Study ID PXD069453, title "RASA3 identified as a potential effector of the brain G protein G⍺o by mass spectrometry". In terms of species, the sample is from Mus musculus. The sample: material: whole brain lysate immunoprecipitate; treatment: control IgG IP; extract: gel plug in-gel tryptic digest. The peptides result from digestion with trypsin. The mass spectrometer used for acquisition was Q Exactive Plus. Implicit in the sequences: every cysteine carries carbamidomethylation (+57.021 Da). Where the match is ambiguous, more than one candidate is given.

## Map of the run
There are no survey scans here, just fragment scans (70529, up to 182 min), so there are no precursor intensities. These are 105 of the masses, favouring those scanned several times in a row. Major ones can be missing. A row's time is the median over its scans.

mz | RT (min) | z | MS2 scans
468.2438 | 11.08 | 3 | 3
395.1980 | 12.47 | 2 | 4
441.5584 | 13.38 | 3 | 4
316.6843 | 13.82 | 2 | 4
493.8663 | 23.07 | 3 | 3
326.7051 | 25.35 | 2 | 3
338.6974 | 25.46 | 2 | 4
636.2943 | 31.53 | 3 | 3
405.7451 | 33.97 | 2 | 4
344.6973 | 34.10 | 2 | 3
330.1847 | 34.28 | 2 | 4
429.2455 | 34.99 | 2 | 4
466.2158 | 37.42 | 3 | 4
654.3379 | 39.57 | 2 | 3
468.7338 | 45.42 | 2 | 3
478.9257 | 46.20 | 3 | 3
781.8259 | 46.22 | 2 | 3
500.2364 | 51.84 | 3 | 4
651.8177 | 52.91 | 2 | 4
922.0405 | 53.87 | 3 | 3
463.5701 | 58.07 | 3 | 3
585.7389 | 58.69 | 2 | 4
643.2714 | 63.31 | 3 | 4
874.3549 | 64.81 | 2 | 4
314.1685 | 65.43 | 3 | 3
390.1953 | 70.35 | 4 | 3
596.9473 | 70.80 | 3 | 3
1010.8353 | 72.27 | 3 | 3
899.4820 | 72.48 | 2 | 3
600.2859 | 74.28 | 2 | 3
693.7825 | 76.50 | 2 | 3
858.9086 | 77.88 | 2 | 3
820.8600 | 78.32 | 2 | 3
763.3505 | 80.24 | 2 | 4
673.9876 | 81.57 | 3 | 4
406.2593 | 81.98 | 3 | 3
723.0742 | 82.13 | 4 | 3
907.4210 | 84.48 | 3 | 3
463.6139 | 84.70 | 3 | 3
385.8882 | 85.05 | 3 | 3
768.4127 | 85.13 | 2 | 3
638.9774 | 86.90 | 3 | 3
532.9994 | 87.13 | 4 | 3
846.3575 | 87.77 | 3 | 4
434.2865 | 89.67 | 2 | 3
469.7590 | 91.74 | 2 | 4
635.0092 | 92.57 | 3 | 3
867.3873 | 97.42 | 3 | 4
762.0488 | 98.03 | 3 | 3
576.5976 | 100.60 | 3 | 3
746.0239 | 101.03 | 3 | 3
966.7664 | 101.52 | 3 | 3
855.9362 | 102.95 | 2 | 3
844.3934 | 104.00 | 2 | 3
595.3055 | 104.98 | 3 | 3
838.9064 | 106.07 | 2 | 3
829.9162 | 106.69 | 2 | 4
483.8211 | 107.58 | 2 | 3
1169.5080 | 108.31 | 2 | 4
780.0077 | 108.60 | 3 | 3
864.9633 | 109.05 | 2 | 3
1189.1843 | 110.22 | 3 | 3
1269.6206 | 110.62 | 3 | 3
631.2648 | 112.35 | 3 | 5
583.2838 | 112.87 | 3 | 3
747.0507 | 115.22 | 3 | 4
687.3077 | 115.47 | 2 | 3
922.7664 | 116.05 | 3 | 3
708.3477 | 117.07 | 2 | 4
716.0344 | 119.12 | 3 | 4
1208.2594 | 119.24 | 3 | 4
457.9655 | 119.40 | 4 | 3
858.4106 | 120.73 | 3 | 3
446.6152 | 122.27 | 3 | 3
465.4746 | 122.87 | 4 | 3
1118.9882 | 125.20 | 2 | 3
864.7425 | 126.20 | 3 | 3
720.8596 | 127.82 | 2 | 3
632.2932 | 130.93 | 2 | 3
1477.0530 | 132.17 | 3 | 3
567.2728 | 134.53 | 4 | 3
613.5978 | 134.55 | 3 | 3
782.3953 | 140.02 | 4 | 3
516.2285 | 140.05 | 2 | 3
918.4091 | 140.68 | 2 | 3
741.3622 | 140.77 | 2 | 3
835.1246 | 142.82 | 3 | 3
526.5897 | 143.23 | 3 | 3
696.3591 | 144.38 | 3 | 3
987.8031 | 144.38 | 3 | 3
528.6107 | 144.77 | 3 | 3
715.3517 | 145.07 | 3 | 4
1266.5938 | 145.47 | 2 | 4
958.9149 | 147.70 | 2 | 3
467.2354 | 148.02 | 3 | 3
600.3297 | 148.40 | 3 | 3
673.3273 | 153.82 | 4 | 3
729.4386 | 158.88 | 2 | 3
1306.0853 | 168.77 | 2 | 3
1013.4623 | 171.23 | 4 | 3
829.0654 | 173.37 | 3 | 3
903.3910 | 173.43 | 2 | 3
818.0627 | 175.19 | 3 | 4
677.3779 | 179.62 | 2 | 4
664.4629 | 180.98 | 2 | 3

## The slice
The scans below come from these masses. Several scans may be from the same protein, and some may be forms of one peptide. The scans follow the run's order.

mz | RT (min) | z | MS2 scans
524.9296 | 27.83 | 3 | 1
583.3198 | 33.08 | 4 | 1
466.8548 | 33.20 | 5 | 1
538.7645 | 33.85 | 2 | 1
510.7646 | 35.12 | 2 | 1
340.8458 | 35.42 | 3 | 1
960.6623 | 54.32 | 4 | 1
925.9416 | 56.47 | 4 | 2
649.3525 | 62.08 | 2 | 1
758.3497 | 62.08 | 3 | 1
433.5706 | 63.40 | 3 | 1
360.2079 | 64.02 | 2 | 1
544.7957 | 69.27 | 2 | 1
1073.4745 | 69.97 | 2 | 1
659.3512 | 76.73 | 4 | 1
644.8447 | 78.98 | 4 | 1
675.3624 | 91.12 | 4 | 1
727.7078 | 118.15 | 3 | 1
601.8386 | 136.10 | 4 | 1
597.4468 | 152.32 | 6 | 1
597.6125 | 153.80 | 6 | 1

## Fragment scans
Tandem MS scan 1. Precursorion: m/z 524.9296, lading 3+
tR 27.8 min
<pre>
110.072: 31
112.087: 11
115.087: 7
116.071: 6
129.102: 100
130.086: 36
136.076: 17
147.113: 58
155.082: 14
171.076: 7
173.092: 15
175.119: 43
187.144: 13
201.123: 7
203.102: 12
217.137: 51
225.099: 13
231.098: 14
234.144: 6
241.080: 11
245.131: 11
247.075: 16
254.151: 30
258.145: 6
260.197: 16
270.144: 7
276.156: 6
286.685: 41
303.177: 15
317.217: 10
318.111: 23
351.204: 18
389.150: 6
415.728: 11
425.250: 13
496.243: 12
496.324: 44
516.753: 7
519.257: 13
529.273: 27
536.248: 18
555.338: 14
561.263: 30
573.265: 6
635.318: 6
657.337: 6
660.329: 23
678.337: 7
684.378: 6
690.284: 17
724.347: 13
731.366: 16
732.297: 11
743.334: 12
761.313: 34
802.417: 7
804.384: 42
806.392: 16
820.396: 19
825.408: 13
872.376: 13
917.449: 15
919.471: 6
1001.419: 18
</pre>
Matched peaks:
112.087 → immonium R-NH3
173.092 → a2
175.119 → y1
286.685 → y4^2+
303.177 → y2
351.204 → y5^2+
415.728 → y6^2+
519.257 → prec-NH3^3+
555.338 → y4-NH3
678.337 → y10-NH3^2+
684.378 → y5-NH3
743.334 → b6
872.376 → b7
1001.419 → b8
Interpretation: EAERQEEELRQR, 0.90

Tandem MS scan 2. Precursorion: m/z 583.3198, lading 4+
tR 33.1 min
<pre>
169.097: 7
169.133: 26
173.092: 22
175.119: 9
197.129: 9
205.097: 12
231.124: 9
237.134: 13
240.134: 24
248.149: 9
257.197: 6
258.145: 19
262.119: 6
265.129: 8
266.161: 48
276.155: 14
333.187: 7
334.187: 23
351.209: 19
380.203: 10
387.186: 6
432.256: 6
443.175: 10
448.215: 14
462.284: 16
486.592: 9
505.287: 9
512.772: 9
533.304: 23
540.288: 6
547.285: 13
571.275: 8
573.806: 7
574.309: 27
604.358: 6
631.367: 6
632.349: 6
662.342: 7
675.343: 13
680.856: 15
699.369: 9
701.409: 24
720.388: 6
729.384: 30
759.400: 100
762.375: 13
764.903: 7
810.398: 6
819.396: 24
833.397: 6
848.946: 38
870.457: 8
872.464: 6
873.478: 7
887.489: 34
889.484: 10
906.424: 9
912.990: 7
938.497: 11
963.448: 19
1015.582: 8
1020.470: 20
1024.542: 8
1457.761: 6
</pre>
Matched peaks:
169.097 → internal-AP
169.133 → internal-PV-CO
173.092 → b2
175.119 → y1
197.129 → internal-PV
237.134 → internal-VH
240.134 → internal-PAA
257.197 → internal-KK
258.145 → internal-EK
266.161 → internal-HK
334.187 → internal-PVH
380.203 → y7^2+
387.186 → internal-EEK
432.256 → y4
443.175 → internal-PSEE
462.284 → internal-PVHK
486.592 → y13^3+
533.304 → y5
571.275 → internal-PSEEK
662.342 → y6
680.856 → y12^2+
699.369 → internal-PSEEKK
729.384 → y13^2+
759.400 → y7
764.903 → y14^2+
848.946 → y16^2+
887.489 → y8
912.990 → y17^2+
1015.582 → y9
1457.761 → y13
Interpretation: TAPVHKPAAPSEEKKPETAVSR, 0.99

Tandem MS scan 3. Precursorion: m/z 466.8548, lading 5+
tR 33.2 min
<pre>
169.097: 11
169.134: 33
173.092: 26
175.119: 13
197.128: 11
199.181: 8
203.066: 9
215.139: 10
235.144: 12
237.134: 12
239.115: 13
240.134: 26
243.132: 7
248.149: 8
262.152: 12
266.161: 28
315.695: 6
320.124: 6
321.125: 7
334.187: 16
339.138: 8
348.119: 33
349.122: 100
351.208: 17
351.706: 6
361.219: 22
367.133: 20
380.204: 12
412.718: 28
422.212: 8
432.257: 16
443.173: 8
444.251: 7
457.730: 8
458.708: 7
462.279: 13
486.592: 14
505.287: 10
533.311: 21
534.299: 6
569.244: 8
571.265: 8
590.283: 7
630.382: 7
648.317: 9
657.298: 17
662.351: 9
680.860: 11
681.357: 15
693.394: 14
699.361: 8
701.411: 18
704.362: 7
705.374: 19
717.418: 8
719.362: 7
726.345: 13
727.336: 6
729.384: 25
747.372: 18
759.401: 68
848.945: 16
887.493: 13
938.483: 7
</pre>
Same neutral mass as scan 2, in a different charge state and at about the same time. The peaks in common include scan 2's y6, y7, y7^2+, y8, y12^2+, y13^2+, y13^3+ and y16^2+.
Matched peaks:
173.092 → b2
175.119 → y1
240.134 → internal-PAA
262.152 → y2
334.187 → internal-PVH
361.219 → y3
380.204 → y7^2+
432.257 → y4
444.251 → y8^2+
462.279 → internal-PVHK
486.592 → y13^3+
662.351 → y6
680.860 → y12^2+
681.357 → y12^2+ isotope
729.384 → y13^2+
759.401 → y7
848.945 → y16^2+
887.493 → y8
Interpretation: TAPVHKPAAPSEEKKPETAVSR, 0.99

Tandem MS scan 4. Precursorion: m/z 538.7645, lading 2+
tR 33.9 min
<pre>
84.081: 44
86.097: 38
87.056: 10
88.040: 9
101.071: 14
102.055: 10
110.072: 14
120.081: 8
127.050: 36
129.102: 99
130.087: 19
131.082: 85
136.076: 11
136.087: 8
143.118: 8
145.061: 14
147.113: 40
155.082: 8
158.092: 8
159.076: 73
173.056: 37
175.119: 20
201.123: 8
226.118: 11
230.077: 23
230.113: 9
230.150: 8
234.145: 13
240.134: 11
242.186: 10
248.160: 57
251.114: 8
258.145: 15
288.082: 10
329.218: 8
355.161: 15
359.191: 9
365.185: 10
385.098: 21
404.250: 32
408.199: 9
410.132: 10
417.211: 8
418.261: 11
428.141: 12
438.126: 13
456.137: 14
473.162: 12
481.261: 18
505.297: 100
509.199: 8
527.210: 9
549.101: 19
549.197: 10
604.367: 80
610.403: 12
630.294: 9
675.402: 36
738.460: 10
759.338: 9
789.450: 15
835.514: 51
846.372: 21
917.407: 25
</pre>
Matched peaks:
84.081 → immonium K-NH3
87.056 → immonium N
88.040 → immonium D
129.102 → y1-H2O
130.087 → y1-NH3
145.061 → a2
147.113 → y1
173.056 → b2
230.150 → y2-H2O
240.134 → internal-VTG-H2O
248.160 → y2
258.145 → internal-VTG
288.082 → b3
329.218 → y3-H2O
359.191 → internal-TGVT
385.098 → b4-NH3
404.250 → y4
456.137 → b5-NH3
473.162 → b5
505.297 → y5
604.367 → y6
675.402 → y7
789.450 → y8
Interpretation: GDDNAVTGVTK, 0.99

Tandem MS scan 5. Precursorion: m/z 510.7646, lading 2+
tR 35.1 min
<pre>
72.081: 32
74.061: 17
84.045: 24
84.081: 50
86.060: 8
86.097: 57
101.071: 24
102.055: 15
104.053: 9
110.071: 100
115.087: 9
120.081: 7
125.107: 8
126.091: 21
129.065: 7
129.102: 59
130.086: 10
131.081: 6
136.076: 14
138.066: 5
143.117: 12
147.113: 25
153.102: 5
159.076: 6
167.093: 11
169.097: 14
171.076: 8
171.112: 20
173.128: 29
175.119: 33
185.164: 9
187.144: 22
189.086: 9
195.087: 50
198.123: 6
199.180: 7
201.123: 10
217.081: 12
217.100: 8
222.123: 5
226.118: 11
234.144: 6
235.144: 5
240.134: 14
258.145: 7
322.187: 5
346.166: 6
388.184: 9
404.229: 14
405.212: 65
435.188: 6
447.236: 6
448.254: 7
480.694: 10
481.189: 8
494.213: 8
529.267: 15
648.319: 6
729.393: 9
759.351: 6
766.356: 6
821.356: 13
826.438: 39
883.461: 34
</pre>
Matched peaks:
84.045 → immonium E-H2O
86.097 → immonium L/I
101.071 → immonium Q
102.055 → immonium E
110.071 → immonium H
167.093 → a2
175.119 → y1
195.087 → b2
405.212 → y7-NH3^2+
529.267 → y4
729.393 → y6
826.438 → y7
883.461 → y8
Interpretation: HGPSLPQER, 0.99

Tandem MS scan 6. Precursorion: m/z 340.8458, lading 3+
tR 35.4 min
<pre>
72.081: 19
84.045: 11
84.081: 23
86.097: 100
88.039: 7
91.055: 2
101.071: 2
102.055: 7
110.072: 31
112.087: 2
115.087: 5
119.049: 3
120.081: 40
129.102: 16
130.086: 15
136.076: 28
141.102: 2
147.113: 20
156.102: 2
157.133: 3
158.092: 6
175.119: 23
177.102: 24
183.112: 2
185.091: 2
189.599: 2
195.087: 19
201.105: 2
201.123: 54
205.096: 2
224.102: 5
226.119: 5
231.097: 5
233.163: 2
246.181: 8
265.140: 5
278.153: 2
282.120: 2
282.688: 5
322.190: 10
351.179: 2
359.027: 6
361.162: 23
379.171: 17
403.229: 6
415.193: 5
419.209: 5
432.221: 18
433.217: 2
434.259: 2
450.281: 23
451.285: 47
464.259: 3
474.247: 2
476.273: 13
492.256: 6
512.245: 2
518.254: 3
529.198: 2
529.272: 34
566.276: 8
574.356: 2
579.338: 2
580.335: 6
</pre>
Same neutral mass as scan 5, at another charge and at about the same time. The peaks in common include that scan's b2, y1 and y4.
Matched peaks:
84.045 → immonium E-H2O
86.097 → immonium L/I
101.071 → immonium Q
102.055 → immonium E
110.072 → immonium H
112.087 → immonium R-NH3
158.092 → y1-NH3
175.119 → y1
195.087 → b2
265.140 → y4^2+
351.179 → a4
361.162 → b4-H2O
379.171 → b4
415.193 → y3-NH3
432.221 → y3
464.259 → a5
474.247 → b5-H2O
492.256 → b5
512.245 → y4-NH3
529.272 → y4
Interpretation: HGPSLPQER, 0.99

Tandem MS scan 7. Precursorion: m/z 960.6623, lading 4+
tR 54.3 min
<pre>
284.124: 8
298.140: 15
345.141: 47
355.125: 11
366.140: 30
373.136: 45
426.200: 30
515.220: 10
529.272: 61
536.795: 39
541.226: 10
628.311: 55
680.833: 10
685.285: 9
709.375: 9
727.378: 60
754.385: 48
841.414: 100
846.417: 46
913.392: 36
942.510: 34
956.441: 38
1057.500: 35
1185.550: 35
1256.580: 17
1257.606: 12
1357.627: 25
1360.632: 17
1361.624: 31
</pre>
Matched peaks:
284.124 → internal-GEP
298.140 → internal-EPA
345.141 → a4
355.125 → b4-H2O
373.136 → b4
426.200 → internal-PAEQ
529.272 → y4
541.226 → b6
754.385 → y6
841.414 → y7
956.441 → y8
1057.500 → y9
1185.550 → y10
1256.580 → y11
1357.627 → y12
Interpretation: GEGEPAEQSGDLDAHCGGVDGEGKETAQTDSPQPQER at M+1, 0.85; else GEGEPAEQ[+0.9840]SGDLDAHCGGVDGEGKETAQTDSPQPQER, 0.05

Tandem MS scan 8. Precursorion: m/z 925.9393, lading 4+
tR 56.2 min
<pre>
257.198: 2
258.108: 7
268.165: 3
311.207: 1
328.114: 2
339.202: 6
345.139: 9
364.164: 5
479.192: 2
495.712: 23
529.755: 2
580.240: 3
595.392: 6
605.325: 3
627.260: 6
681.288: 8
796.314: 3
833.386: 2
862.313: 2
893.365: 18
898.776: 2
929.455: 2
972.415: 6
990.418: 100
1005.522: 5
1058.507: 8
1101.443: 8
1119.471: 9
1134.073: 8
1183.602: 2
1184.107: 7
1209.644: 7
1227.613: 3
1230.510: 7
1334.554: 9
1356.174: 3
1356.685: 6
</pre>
Matched peaks:
257.198 → b2
258.108 → internal-QQ[+0.9840]
268.165 → internal-PGL
339.202 → internal-PGLA
345.139 → internal-SQE
364.164 → y3
479.192 → y4
495.712 → y9^2+
580.240 → y5
595.392 → b6
605.325 → b12^2+
627.260 → internal-PPDTTD
681.288 → y6
796.314 → y7
893.365 → y8
972.415 → y9-H2O
990.418 → y9
1005.522 → b20^2+
1101.443 → y10-H2O
1119.471 → y10
1184.107 → b23^2+
1209.644 → b12
1227.613 → b24^2+
1334.554 → y12
1356.174 → b26^2+
1356.685 → b26^2+ isotope
Interpretation: KKPGLAPSEETAPQPHAAAQQ[+0.9840]EVSQEPPDTTDGCK, 0.35; else KKPGLAPSEETAPQPHAAAQQEVSQEPPDTTDGCK at M+1, 0.25; else KKPGLAPSEETAPQPHAAAQ[+0.9840]QEVSQEPPDTTDGCK, 0.10; else KKPGLAPSEETAPQ[+0.9840]PHAAAQQEVSQEPPDTTDGCK, 0.05; else other, 0.25

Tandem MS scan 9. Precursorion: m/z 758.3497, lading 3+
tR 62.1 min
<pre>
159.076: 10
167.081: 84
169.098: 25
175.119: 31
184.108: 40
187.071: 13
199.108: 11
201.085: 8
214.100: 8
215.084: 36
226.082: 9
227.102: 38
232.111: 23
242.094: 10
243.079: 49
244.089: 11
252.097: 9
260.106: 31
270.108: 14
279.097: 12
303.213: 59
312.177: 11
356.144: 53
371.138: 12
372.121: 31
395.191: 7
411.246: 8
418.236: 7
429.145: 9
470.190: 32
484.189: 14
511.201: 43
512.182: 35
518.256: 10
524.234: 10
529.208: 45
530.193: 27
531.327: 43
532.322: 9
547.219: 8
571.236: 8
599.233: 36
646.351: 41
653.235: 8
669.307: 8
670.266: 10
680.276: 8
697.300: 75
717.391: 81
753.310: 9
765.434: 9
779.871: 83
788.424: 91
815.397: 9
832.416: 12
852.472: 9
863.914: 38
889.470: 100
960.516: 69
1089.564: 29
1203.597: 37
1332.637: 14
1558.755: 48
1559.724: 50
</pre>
Matched peaks:
159.076 → internal-GT
169.098 → internal-PA
187.071 → internal-EG
199.108 → internal-TP
201.085 → internal-EA
227.102 → internal-PE
232.111 → a2
242.094 → b2-H2O
243.079 → b2-NH3
260.106 → b2
303.213 → y2
356.144 → internal-PEE
371.138 → b3-H2O
372.121 → b3-NH3
395.191 → internal-PAPE
418.236 → y3
429.145 → b4-NH3
470.190 → internal-PEEN
524.234 → internal-PAPEE
529.208 → b5-H2O
530.193 → b5-NH3
531.327 → y4
547.219 → b5
599.233 → internal-PEENE
646.351 → y5
670.266 → internal-PEENEA
697.300 → b7-H2O
717.391 → y6
779.871 → y14^2+
788.424 → y7
815.397 → y15^2+
863.914 → y16^2+
889.470 → y8
960.516 → y9
1089.564 → y10
1203.597 → y11
1332.637 → y12
1558.755 → y14
Interpretation: QMEGTPAPEENEATAADIDRK, 0.99

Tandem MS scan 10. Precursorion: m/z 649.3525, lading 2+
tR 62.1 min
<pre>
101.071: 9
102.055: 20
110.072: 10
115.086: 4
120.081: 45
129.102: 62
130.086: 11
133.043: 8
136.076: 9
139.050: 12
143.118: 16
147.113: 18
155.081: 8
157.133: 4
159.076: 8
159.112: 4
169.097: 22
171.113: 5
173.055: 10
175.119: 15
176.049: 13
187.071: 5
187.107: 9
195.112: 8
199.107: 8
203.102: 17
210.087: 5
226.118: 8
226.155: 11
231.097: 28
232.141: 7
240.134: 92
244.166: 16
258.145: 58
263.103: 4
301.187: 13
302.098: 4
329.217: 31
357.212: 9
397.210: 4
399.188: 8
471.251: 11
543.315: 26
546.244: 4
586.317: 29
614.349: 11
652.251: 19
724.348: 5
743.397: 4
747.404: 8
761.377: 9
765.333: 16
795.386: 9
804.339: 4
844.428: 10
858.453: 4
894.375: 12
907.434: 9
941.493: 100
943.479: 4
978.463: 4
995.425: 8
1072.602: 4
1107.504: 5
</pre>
Matched peaks:
102.055 → immonium E
129.102 → y1-H2O
130.086 → y1-NH3
147.113 → y1
159.112 → a2
169.097 → b2-H2O
187.107 → b2
240.134 → b3-H2O
258.145 → b3
329.217 → a4
357.212 → b4
397.210 → internal-APEV
399.188 → internal-PTEA
471.251 → y9^2+
543.315 → y5
614.349 → y6
743.397 → y7
941.493 → y9
Interpretation: VSAVPTEAPEVAK, 0.99

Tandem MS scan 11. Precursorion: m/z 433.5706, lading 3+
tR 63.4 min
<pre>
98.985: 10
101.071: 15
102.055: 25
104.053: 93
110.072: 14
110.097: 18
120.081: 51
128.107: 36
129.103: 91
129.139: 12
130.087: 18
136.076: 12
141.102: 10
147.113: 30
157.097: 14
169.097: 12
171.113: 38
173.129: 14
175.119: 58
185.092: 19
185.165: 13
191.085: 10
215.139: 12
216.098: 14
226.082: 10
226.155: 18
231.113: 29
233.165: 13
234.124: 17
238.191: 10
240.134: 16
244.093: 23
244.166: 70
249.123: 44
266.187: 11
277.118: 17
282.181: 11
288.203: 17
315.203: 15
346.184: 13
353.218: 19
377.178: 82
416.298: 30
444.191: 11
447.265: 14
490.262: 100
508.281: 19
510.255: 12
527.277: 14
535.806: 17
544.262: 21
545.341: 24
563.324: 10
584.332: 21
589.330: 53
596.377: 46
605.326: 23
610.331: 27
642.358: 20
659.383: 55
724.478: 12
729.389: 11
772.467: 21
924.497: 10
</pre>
Matched peaks:
101.071 → immonium Q
104.053 → immonium M
129.103 → y1-H2O
130.087 → y1-NH3
147.113 → y1
226.155 → y2-H2O
244.166 → y2
315.203 → y3
535.806 → y10^2+
584.332 → y11^2+
596.377 → y6
724.478 → y7
Interpretation: MPSMQKPALAPK, 0.99

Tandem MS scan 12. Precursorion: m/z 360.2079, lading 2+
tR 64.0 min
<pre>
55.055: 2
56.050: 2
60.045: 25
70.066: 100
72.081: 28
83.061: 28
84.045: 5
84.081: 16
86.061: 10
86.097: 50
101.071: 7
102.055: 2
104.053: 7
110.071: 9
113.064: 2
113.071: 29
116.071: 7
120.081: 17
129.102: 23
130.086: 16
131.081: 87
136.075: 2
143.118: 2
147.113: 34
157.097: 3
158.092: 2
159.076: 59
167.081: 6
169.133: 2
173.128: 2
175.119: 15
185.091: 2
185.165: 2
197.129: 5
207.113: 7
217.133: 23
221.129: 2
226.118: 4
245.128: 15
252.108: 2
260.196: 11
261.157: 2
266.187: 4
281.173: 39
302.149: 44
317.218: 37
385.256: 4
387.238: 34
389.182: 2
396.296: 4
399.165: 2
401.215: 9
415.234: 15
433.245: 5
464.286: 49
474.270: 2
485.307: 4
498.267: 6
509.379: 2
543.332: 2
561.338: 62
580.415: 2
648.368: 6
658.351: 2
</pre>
Matched peaks:
60.045 → immonium S
70.066 → immonium P
84.081 → immonium K-NH3
86.097 → immonium L/I
120.081 → immonium F
129.102 → y1-H2O
130.086 → y1-NH3
131.081 → a2
147.113 → y1
157.097 → internal-SP-CO
159.076 → b2
167.081 → internal-SP-H2O
185.091 → internal-SP
217.133 → internal-PF-CO
245.128 → internal-PF
260.196 → y2
281.173 → y5^2+
302.149 → internal-PFG
317.218 → y3
389.182 → internal-SPFG
415.234 → internal-PFGI
464.286 → y4
561.338 → y5
648.368 → y6
Interpretation: ASPFGIK, 0.99

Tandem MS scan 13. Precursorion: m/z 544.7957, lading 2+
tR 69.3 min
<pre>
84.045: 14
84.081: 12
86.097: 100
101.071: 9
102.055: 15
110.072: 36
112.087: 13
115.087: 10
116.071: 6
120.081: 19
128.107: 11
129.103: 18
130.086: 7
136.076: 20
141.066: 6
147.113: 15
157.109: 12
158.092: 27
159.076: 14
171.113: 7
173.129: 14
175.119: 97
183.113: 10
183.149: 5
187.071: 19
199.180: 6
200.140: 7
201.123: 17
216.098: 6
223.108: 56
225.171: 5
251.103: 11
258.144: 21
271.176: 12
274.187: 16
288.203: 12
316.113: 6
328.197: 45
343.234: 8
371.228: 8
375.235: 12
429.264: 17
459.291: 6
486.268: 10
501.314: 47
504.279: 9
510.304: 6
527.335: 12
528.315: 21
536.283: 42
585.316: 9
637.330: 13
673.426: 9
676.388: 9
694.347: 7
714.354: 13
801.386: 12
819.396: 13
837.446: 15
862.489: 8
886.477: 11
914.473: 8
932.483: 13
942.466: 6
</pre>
Matched peaks:
84.045 → immonium E-H2O
86.097 → immonium L/I
102.055 → immonium E
112.087 → immonium R-NH3
157.109 → y1-H2O
158.092 → y1-NH3
175.119 → y1
271.176 → y2-NH3
288.203 → y2
375.235 → y3
486.268 → y4-H2O
504.279 → y4
536.283 → prec-NH3^2+
585.316 → b4
714.354 → b5
801.386 → b6
819.396 → y6
886.477 → a7
914.473 → b7
932.483 → y7
Interpretation: RLWEESLR, 0.99

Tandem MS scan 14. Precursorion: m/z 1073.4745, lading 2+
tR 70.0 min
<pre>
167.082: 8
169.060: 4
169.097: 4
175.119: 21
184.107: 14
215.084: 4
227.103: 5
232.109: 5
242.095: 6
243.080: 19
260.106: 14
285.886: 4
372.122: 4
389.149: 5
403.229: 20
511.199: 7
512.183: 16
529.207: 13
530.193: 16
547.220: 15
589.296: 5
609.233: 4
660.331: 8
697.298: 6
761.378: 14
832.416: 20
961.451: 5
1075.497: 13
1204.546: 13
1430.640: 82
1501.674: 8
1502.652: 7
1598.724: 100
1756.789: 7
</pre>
Matched peaks:
169.097 → internal-PA
175.119 → y1
227.103 → internal-PE
232.109 → a2
242.095 → b2-H2O
243.080 → b2-NH3
260.106 → b2
372.122 → b3-NH3
389.149 → b3
403.229 → y3
529.207 → b5-H2O
530.193 → b5-NH3
547.220 → b5
589.296 → y5
660.331 → y6
697.298 → b7-H2O
761.378 → y7
832.416 → y8
961.451 → y9
1075.497 → y10
1204.546 → y11
1430.640 → y13
1501.674 → y14
1598.724 → y15
1756.789 → y17
Interpretation: QMEGTPAPEENEATAADIDR at M+1, 0.99

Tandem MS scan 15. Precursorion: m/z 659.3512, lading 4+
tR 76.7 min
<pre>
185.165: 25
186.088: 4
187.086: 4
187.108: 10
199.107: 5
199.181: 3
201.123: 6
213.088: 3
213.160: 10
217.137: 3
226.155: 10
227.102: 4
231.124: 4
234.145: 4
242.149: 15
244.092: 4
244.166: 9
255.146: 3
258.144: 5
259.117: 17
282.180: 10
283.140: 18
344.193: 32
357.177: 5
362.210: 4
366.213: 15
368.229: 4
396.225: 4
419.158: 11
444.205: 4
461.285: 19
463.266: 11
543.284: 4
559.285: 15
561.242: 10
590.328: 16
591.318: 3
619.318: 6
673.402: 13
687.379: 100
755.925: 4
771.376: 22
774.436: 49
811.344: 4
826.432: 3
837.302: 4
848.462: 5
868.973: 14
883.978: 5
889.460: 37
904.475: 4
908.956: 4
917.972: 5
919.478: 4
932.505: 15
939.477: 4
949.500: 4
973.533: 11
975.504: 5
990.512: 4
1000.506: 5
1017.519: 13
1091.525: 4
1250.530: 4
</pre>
Matched peaks:
186.088 → internal-GQ
199.107 → internal-PE-CO
201.123 → internal-SL
226.155 → b2
227.102 → internal-PE
282.180 → internal-LPA
344.193 → y6^2+
366.213 → b4-H3PO4
461.285 → y4
463.266 → b5-H3PO4
561.242 → b5
590.328 → y5
673.402 → b7-H3PO4
687.379 → y6
755.925 → y13^2+
771.376 → b7
848.462 → y15^2+
868.973 → b17-H3PO4^2+
883.978 → y16^2+
908.956 → b17-H2O^2+
917.972 → b17^2+
932.505 → y17^2+
939.477 → b9
Interpretation: KPAS[+79.9663]PPLPAGQQERPSLIPETGRK, 0.85; else other, 0.15

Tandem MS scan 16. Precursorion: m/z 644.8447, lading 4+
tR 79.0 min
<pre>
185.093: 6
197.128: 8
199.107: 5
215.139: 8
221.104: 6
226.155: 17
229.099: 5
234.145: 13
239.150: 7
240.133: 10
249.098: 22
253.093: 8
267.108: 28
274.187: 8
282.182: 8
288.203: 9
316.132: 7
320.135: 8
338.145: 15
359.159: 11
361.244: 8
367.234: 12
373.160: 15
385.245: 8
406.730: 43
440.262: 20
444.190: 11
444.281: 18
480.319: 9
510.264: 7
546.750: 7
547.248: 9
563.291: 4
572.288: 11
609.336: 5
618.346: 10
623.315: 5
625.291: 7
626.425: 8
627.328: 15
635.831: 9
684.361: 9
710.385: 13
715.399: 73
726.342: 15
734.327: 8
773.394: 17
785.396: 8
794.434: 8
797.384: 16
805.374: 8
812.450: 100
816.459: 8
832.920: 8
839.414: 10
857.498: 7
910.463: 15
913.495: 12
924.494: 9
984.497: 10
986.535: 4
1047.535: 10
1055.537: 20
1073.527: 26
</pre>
Matched peaks:
229.099 → b2
234.145 → y2
282.182 → internal-PAL
316.132 → b3
406.730 → y8^2+
444.190 → internal-PSMQ
444.281 → y4
572.288 → internal-PSMQK
609.336 → internal-PKPASQ
618.346 → y6
715.399 → y7
794.434 → y8-H2O
812.450 → y8
913.495 → y9
984.497 → b9
1055.537 → b10
Interpretation: MPSMQKPALAPKPASQTPPSSPLSK, 0.90
Looks chimeric with: HEM[+15.9949]PPHIYAITDTAYR (3+, m/z 644.31): b2 267.108, y4 510.264, y5 625.291, y6 726.342, y8 910.463, y9 1073.527

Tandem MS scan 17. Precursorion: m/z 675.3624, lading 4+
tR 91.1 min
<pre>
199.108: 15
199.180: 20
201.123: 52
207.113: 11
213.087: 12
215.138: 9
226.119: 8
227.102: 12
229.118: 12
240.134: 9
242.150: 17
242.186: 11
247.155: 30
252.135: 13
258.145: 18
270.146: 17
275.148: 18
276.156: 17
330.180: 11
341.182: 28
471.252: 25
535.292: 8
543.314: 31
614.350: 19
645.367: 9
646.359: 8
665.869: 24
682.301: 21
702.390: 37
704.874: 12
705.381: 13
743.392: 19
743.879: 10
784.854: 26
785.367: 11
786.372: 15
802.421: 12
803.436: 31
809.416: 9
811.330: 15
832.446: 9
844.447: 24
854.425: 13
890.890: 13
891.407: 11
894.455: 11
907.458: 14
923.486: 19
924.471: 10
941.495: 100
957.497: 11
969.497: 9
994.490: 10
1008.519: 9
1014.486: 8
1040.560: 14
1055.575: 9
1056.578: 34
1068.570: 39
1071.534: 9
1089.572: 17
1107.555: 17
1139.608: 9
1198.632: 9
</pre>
Matched peaks:
201.123 → b2
240.134 → internal-AAP
252.135 → internal-PTA-H2O
258.145 → internal-VSA
270.146 → internal-PTA
330.180 → b3-H2O
341.182 → internal-PTAA
471.252 → y9^2+
543.314 → y5
614.350 → y6
743.392 → y7
844.447 → y8
923.486 → y9-H2O
924.471 → y9-NH3
941.495 → y9
1040.560 → y10
1198.632 → y12
Interpretation: ISFPTAAPQKDDKVSAVPTEAPEVAK at M+2, 0.90

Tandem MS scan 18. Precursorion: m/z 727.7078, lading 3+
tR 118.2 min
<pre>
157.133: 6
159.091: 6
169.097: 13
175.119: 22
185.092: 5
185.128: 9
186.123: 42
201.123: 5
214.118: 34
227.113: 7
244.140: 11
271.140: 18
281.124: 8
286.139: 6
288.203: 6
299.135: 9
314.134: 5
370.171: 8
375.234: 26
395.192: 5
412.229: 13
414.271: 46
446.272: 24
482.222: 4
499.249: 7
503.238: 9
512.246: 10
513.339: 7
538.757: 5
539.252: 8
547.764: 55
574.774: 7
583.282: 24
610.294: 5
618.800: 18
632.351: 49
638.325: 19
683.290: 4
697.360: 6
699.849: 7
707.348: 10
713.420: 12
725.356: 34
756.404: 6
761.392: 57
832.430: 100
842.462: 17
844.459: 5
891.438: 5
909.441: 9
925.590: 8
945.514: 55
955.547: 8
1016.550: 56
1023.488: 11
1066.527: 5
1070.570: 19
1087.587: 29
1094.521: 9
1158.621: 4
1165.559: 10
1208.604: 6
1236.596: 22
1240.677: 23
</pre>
Matched peaks:
157.133 → internal-AL-CO
159.091 → immonium W
169.097 → internal-PA
175.119 → y1
185.092 → internal-SP
185.128 → internal-AL
201.123 → internal-SI
227.113 → b2-NH3
244.140 → b2
281.124 → internal-PSN-H2O
288.203 → y2
299.135 → internal-PSN
314.134 → internal-PES
370.171 → internal-PSNA
375.234 → y3
395.192 → internal-PAPE
412.229 → b4
446.272 → y4
482.222 → internal-PAPES
503.238 → b10-H2O^2+
512.246 → b10^2+
538.757 → b11-H2O^2+
539.252 → b11-NH3^2+
547.764 → b11^2+
574.774 → b12-NH3^2+
583.282 → b12^2+
618.800 → b13^2+
632.351 → y5
638.325 → b6
697.360 → a7
707.348 → b7-H2O
725.356 → b7
761.392 → y6
832.430 → y7
891.438 → b9-H2O
909.441 → b9
945.514 → y8
1016.550 → y9
1023.488 → b10
1066.527 → a11
1070.570 → y10-NH3
1087.587 → y10
1094.521 → b11
1158.621 → y11
1165.559 → b12
1208.604 → a13
1236.596 → b13
Interpretation: SRPAPESPSNAAALAEWASIR, 0.99
Looks chimeric with: NVGLDIEAEVPAVK (2+, m/z 727.40): b2 214.118, b3 271.140, y4 414.271, b5 499.249, y5 513.339, y7 713.420, y8 842.462, y9 955.547, y12 1240.677

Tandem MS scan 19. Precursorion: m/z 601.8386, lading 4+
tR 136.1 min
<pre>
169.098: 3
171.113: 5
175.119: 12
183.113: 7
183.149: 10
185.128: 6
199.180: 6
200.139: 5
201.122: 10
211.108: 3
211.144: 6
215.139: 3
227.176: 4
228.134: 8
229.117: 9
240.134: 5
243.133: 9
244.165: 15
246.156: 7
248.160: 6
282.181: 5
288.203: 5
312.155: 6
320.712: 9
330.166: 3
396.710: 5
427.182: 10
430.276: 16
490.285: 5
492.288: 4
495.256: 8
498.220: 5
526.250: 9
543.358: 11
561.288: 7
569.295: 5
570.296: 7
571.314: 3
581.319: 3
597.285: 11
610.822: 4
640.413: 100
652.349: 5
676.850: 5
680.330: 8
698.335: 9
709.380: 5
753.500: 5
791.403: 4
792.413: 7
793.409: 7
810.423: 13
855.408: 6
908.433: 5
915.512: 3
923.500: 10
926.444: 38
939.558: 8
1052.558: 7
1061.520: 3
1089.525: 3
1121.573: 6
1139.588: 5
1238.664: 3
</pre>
Matched peaks:
175.119 → y1
183.113 → internal-LS-H2O
183.149 → internal-IP-CO
185.128 → internal-AI
200.139 → internal-NL-CO
201.122 → internal-LS
211.144 → internal-IP
215.139 → internal-TI
228.134 → internal-NL
229.117 → internal-LD
243.133 → internal-IE
246.156 → y2
282.181 → internal-AIP
312.155 → internal-IES-H2O
320.712 → y6^2+
330.166 → internal-IES
396.710 → b8-H2O^2+
430.276 → y4
543.358 → y5
561.288 → b11-H2O^2+
570.296 → b11^2+
581.319 → b5
610.822 → b12-H2O^2+
640.413 → y6
652.349 → b6
676.850 → b13^2+
709.380 → b7
753.500 → y7
792.413 → b8-H2O
793.409 → b8-NH3
810.423 → b8
923.500 → b9
939.558 → y9
1052.558 → b10
1121.573 → b11-H2O
1139.588 → b11
1238.664 → b12
Interpretation: RHLSSAGTIESVNLDAIPLAIAR, 0.99

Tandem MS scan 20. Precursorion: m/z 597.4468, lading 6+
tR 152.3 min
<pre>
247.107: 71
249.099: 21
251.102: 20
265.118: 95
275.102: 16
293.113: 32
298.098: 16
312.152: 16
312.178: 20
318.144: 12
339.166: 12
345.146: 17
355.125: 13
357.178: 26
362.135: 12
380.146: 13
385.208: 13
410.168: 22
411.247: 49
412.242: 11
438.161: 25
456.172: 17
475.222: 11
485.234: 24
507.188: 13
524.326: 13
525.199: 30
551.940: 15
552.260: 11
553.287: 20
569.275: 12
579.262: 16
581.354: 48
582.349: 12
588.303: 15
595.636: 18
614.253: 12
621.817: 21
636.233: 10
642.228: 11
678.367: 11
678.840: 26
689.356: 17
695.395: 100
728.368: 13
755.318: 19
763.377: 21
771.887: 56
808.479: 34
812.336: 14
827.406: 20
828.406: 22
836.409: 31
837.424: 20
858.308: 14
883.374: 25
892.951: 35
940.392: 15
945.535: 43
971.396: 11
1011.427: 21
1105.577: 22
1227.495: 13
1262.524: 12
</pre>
Matched peaks:
251.102 → internal-YS
265.118 → a2
275.102 → b2-H2O
293.113 → b2
298.098 → internal-HC
312.178 → y2
362.135 → internal-YSE-H2O
380.146 → internal-YSE
411.247 → y3
438.161 → b3-H2O
456.172 → b3
524.326 → y4
525.199 → b4-H2O
553.287 → y9^2+
581.354 → y5
595.636 → y15^3+
621.817 → y10^2+
678.367 → y6-NH3
678.840 → y11^2+
695.395 → y6
728.368 → y12^2+
763.377 → y13-NH3^2+
771.887 → y13^2+
808.479 → y7
827.406 → y14-H2O^2+
836.409 → y14^2+
858.308 → b7
892.951 → y15^2+
945.535 → y8
1105.577 → y9
Interpretation: EYYSEADASHCIQQILESVNHCHLNGIVHR, 0.99

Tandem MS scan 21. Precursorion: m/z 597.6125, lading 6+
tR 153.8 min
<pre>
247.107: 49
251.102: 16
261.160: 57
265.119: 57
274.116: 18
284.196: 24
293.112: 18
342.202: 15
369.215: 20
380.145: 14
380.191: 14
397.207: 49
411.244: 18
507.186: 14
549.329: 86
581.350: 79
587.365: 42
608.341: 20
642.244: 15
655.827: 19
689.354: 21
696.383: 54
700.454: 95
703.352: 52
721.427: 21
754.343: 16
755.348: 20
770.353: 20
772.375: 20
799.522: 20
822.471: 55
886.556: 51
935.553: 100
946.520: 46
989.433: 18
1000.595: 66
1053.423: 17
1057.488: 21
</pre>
Compared with scan 20, the neutral mass is about 0.99 Da heavier. The peaks in common include scan 20's b2, y3 and y5. Shifted by that mass, divided by the ion's charge: that scan's y6 to 696.383, y8 to 946.520, y13^2+ to 772.375.
Matched peaks:
265.119 → a2
293.112 → b2
380.145 → internal-YSE
411.244 → y3
581.350 → y5
696.383 → y6
772.375 → y13^2+
946.520 → y8
Interpretation: EYYSEADASHCIQQILESVNHCHLN[+0.9840]GIVHR, 0.60; else other, 0.40

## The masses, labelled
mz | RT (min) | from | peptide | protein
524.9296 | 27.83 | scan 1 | EAERQEEELRQR | Cracd
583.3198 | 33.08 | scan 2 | TAPVHKPAAPSEEKKPETAVSR | Cracd
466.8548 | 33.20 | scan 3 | TAPVHKPAAPSEEKKPETAVSR | Cracd
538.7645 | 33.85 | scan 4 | GDDNAVTGVTK | Gabrb2
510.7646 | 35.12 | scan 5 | HGPSLPQER | Cracd
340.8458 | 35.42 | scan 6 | HGPSLPQER | Cracd
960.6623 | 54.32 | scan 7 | GEGEPAEQSGDLDAHCGGVDGEGKETAQTDSPQPQER at M+1 | Cracd
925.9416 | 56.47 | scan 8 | KKPGLAPSEETAPQPHAAAQQ[+0.9840]EVSQEPPDTTDGCK (only a guess) | Cracd, if the peptide is right
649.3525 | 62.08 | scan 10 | VSAVPTEAPEVAK | Unc13a
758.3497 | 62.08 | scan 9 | QMEGTPAPEENEATAADIDRK | Cracd
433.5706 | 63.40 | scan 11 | MPSMQKPALAPK | Cracd
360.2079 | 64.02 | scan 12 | ASPFGIK | Cracd
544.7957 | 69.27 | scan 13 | RLWEESLR | Cracd
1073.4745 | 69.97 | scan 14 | QMEGTPAPEENEATAADIDR at M+1 | Cracd
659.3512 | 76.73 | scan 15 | KPAS[+79.9663]PPLPAGQQERPSLIPETGRK | Cracd
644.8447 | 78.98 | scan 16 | MPSMQKPALAPKPASQTPPSSPLSK | Cracd
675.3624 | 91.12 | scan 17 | ISFPTAAPQKDDKVSAVPTEAPEVAK at M+2 | Unc13a
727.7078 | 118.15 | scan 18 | SRPAPESPSNAAALAEWASIR | Cracd
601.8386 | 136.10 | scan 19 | RHLSSAGTIESVNLDAIPLAIAR | Cracd
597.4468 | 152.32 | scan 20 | EYYSEADASHCIQQILESVNHCHLNGIVHR | Camk2d
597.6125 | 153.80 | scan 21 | EYYSEADASHCIQQILESVNHCHLN[+0.9840]GIVHR (uncertain) | Camk2d, if the peptide is right

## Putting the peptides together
- Scans 1, 2, 3, 5, 6, 7, 9, 11, 12, 13, 14, 15, 16, 18 and 19: 13 peptides of Capping protein-inhibiting regulator of actin dynamics (Cracd, Q5PR69). These scans cover residues 129-151, 259-266, 413-424, 541-598, 724-744, 903-909, 963-971, 1017-1041, 1097-1120 and 1199-1220 of its 1291 residues. Scan 8 may belong here too.
- Scans 10 and 17: 2 peptides of Protein unc-13 homolog A (Unc13a, Q4KUS2). These scans cover residues 384-409 of its 1712 residues.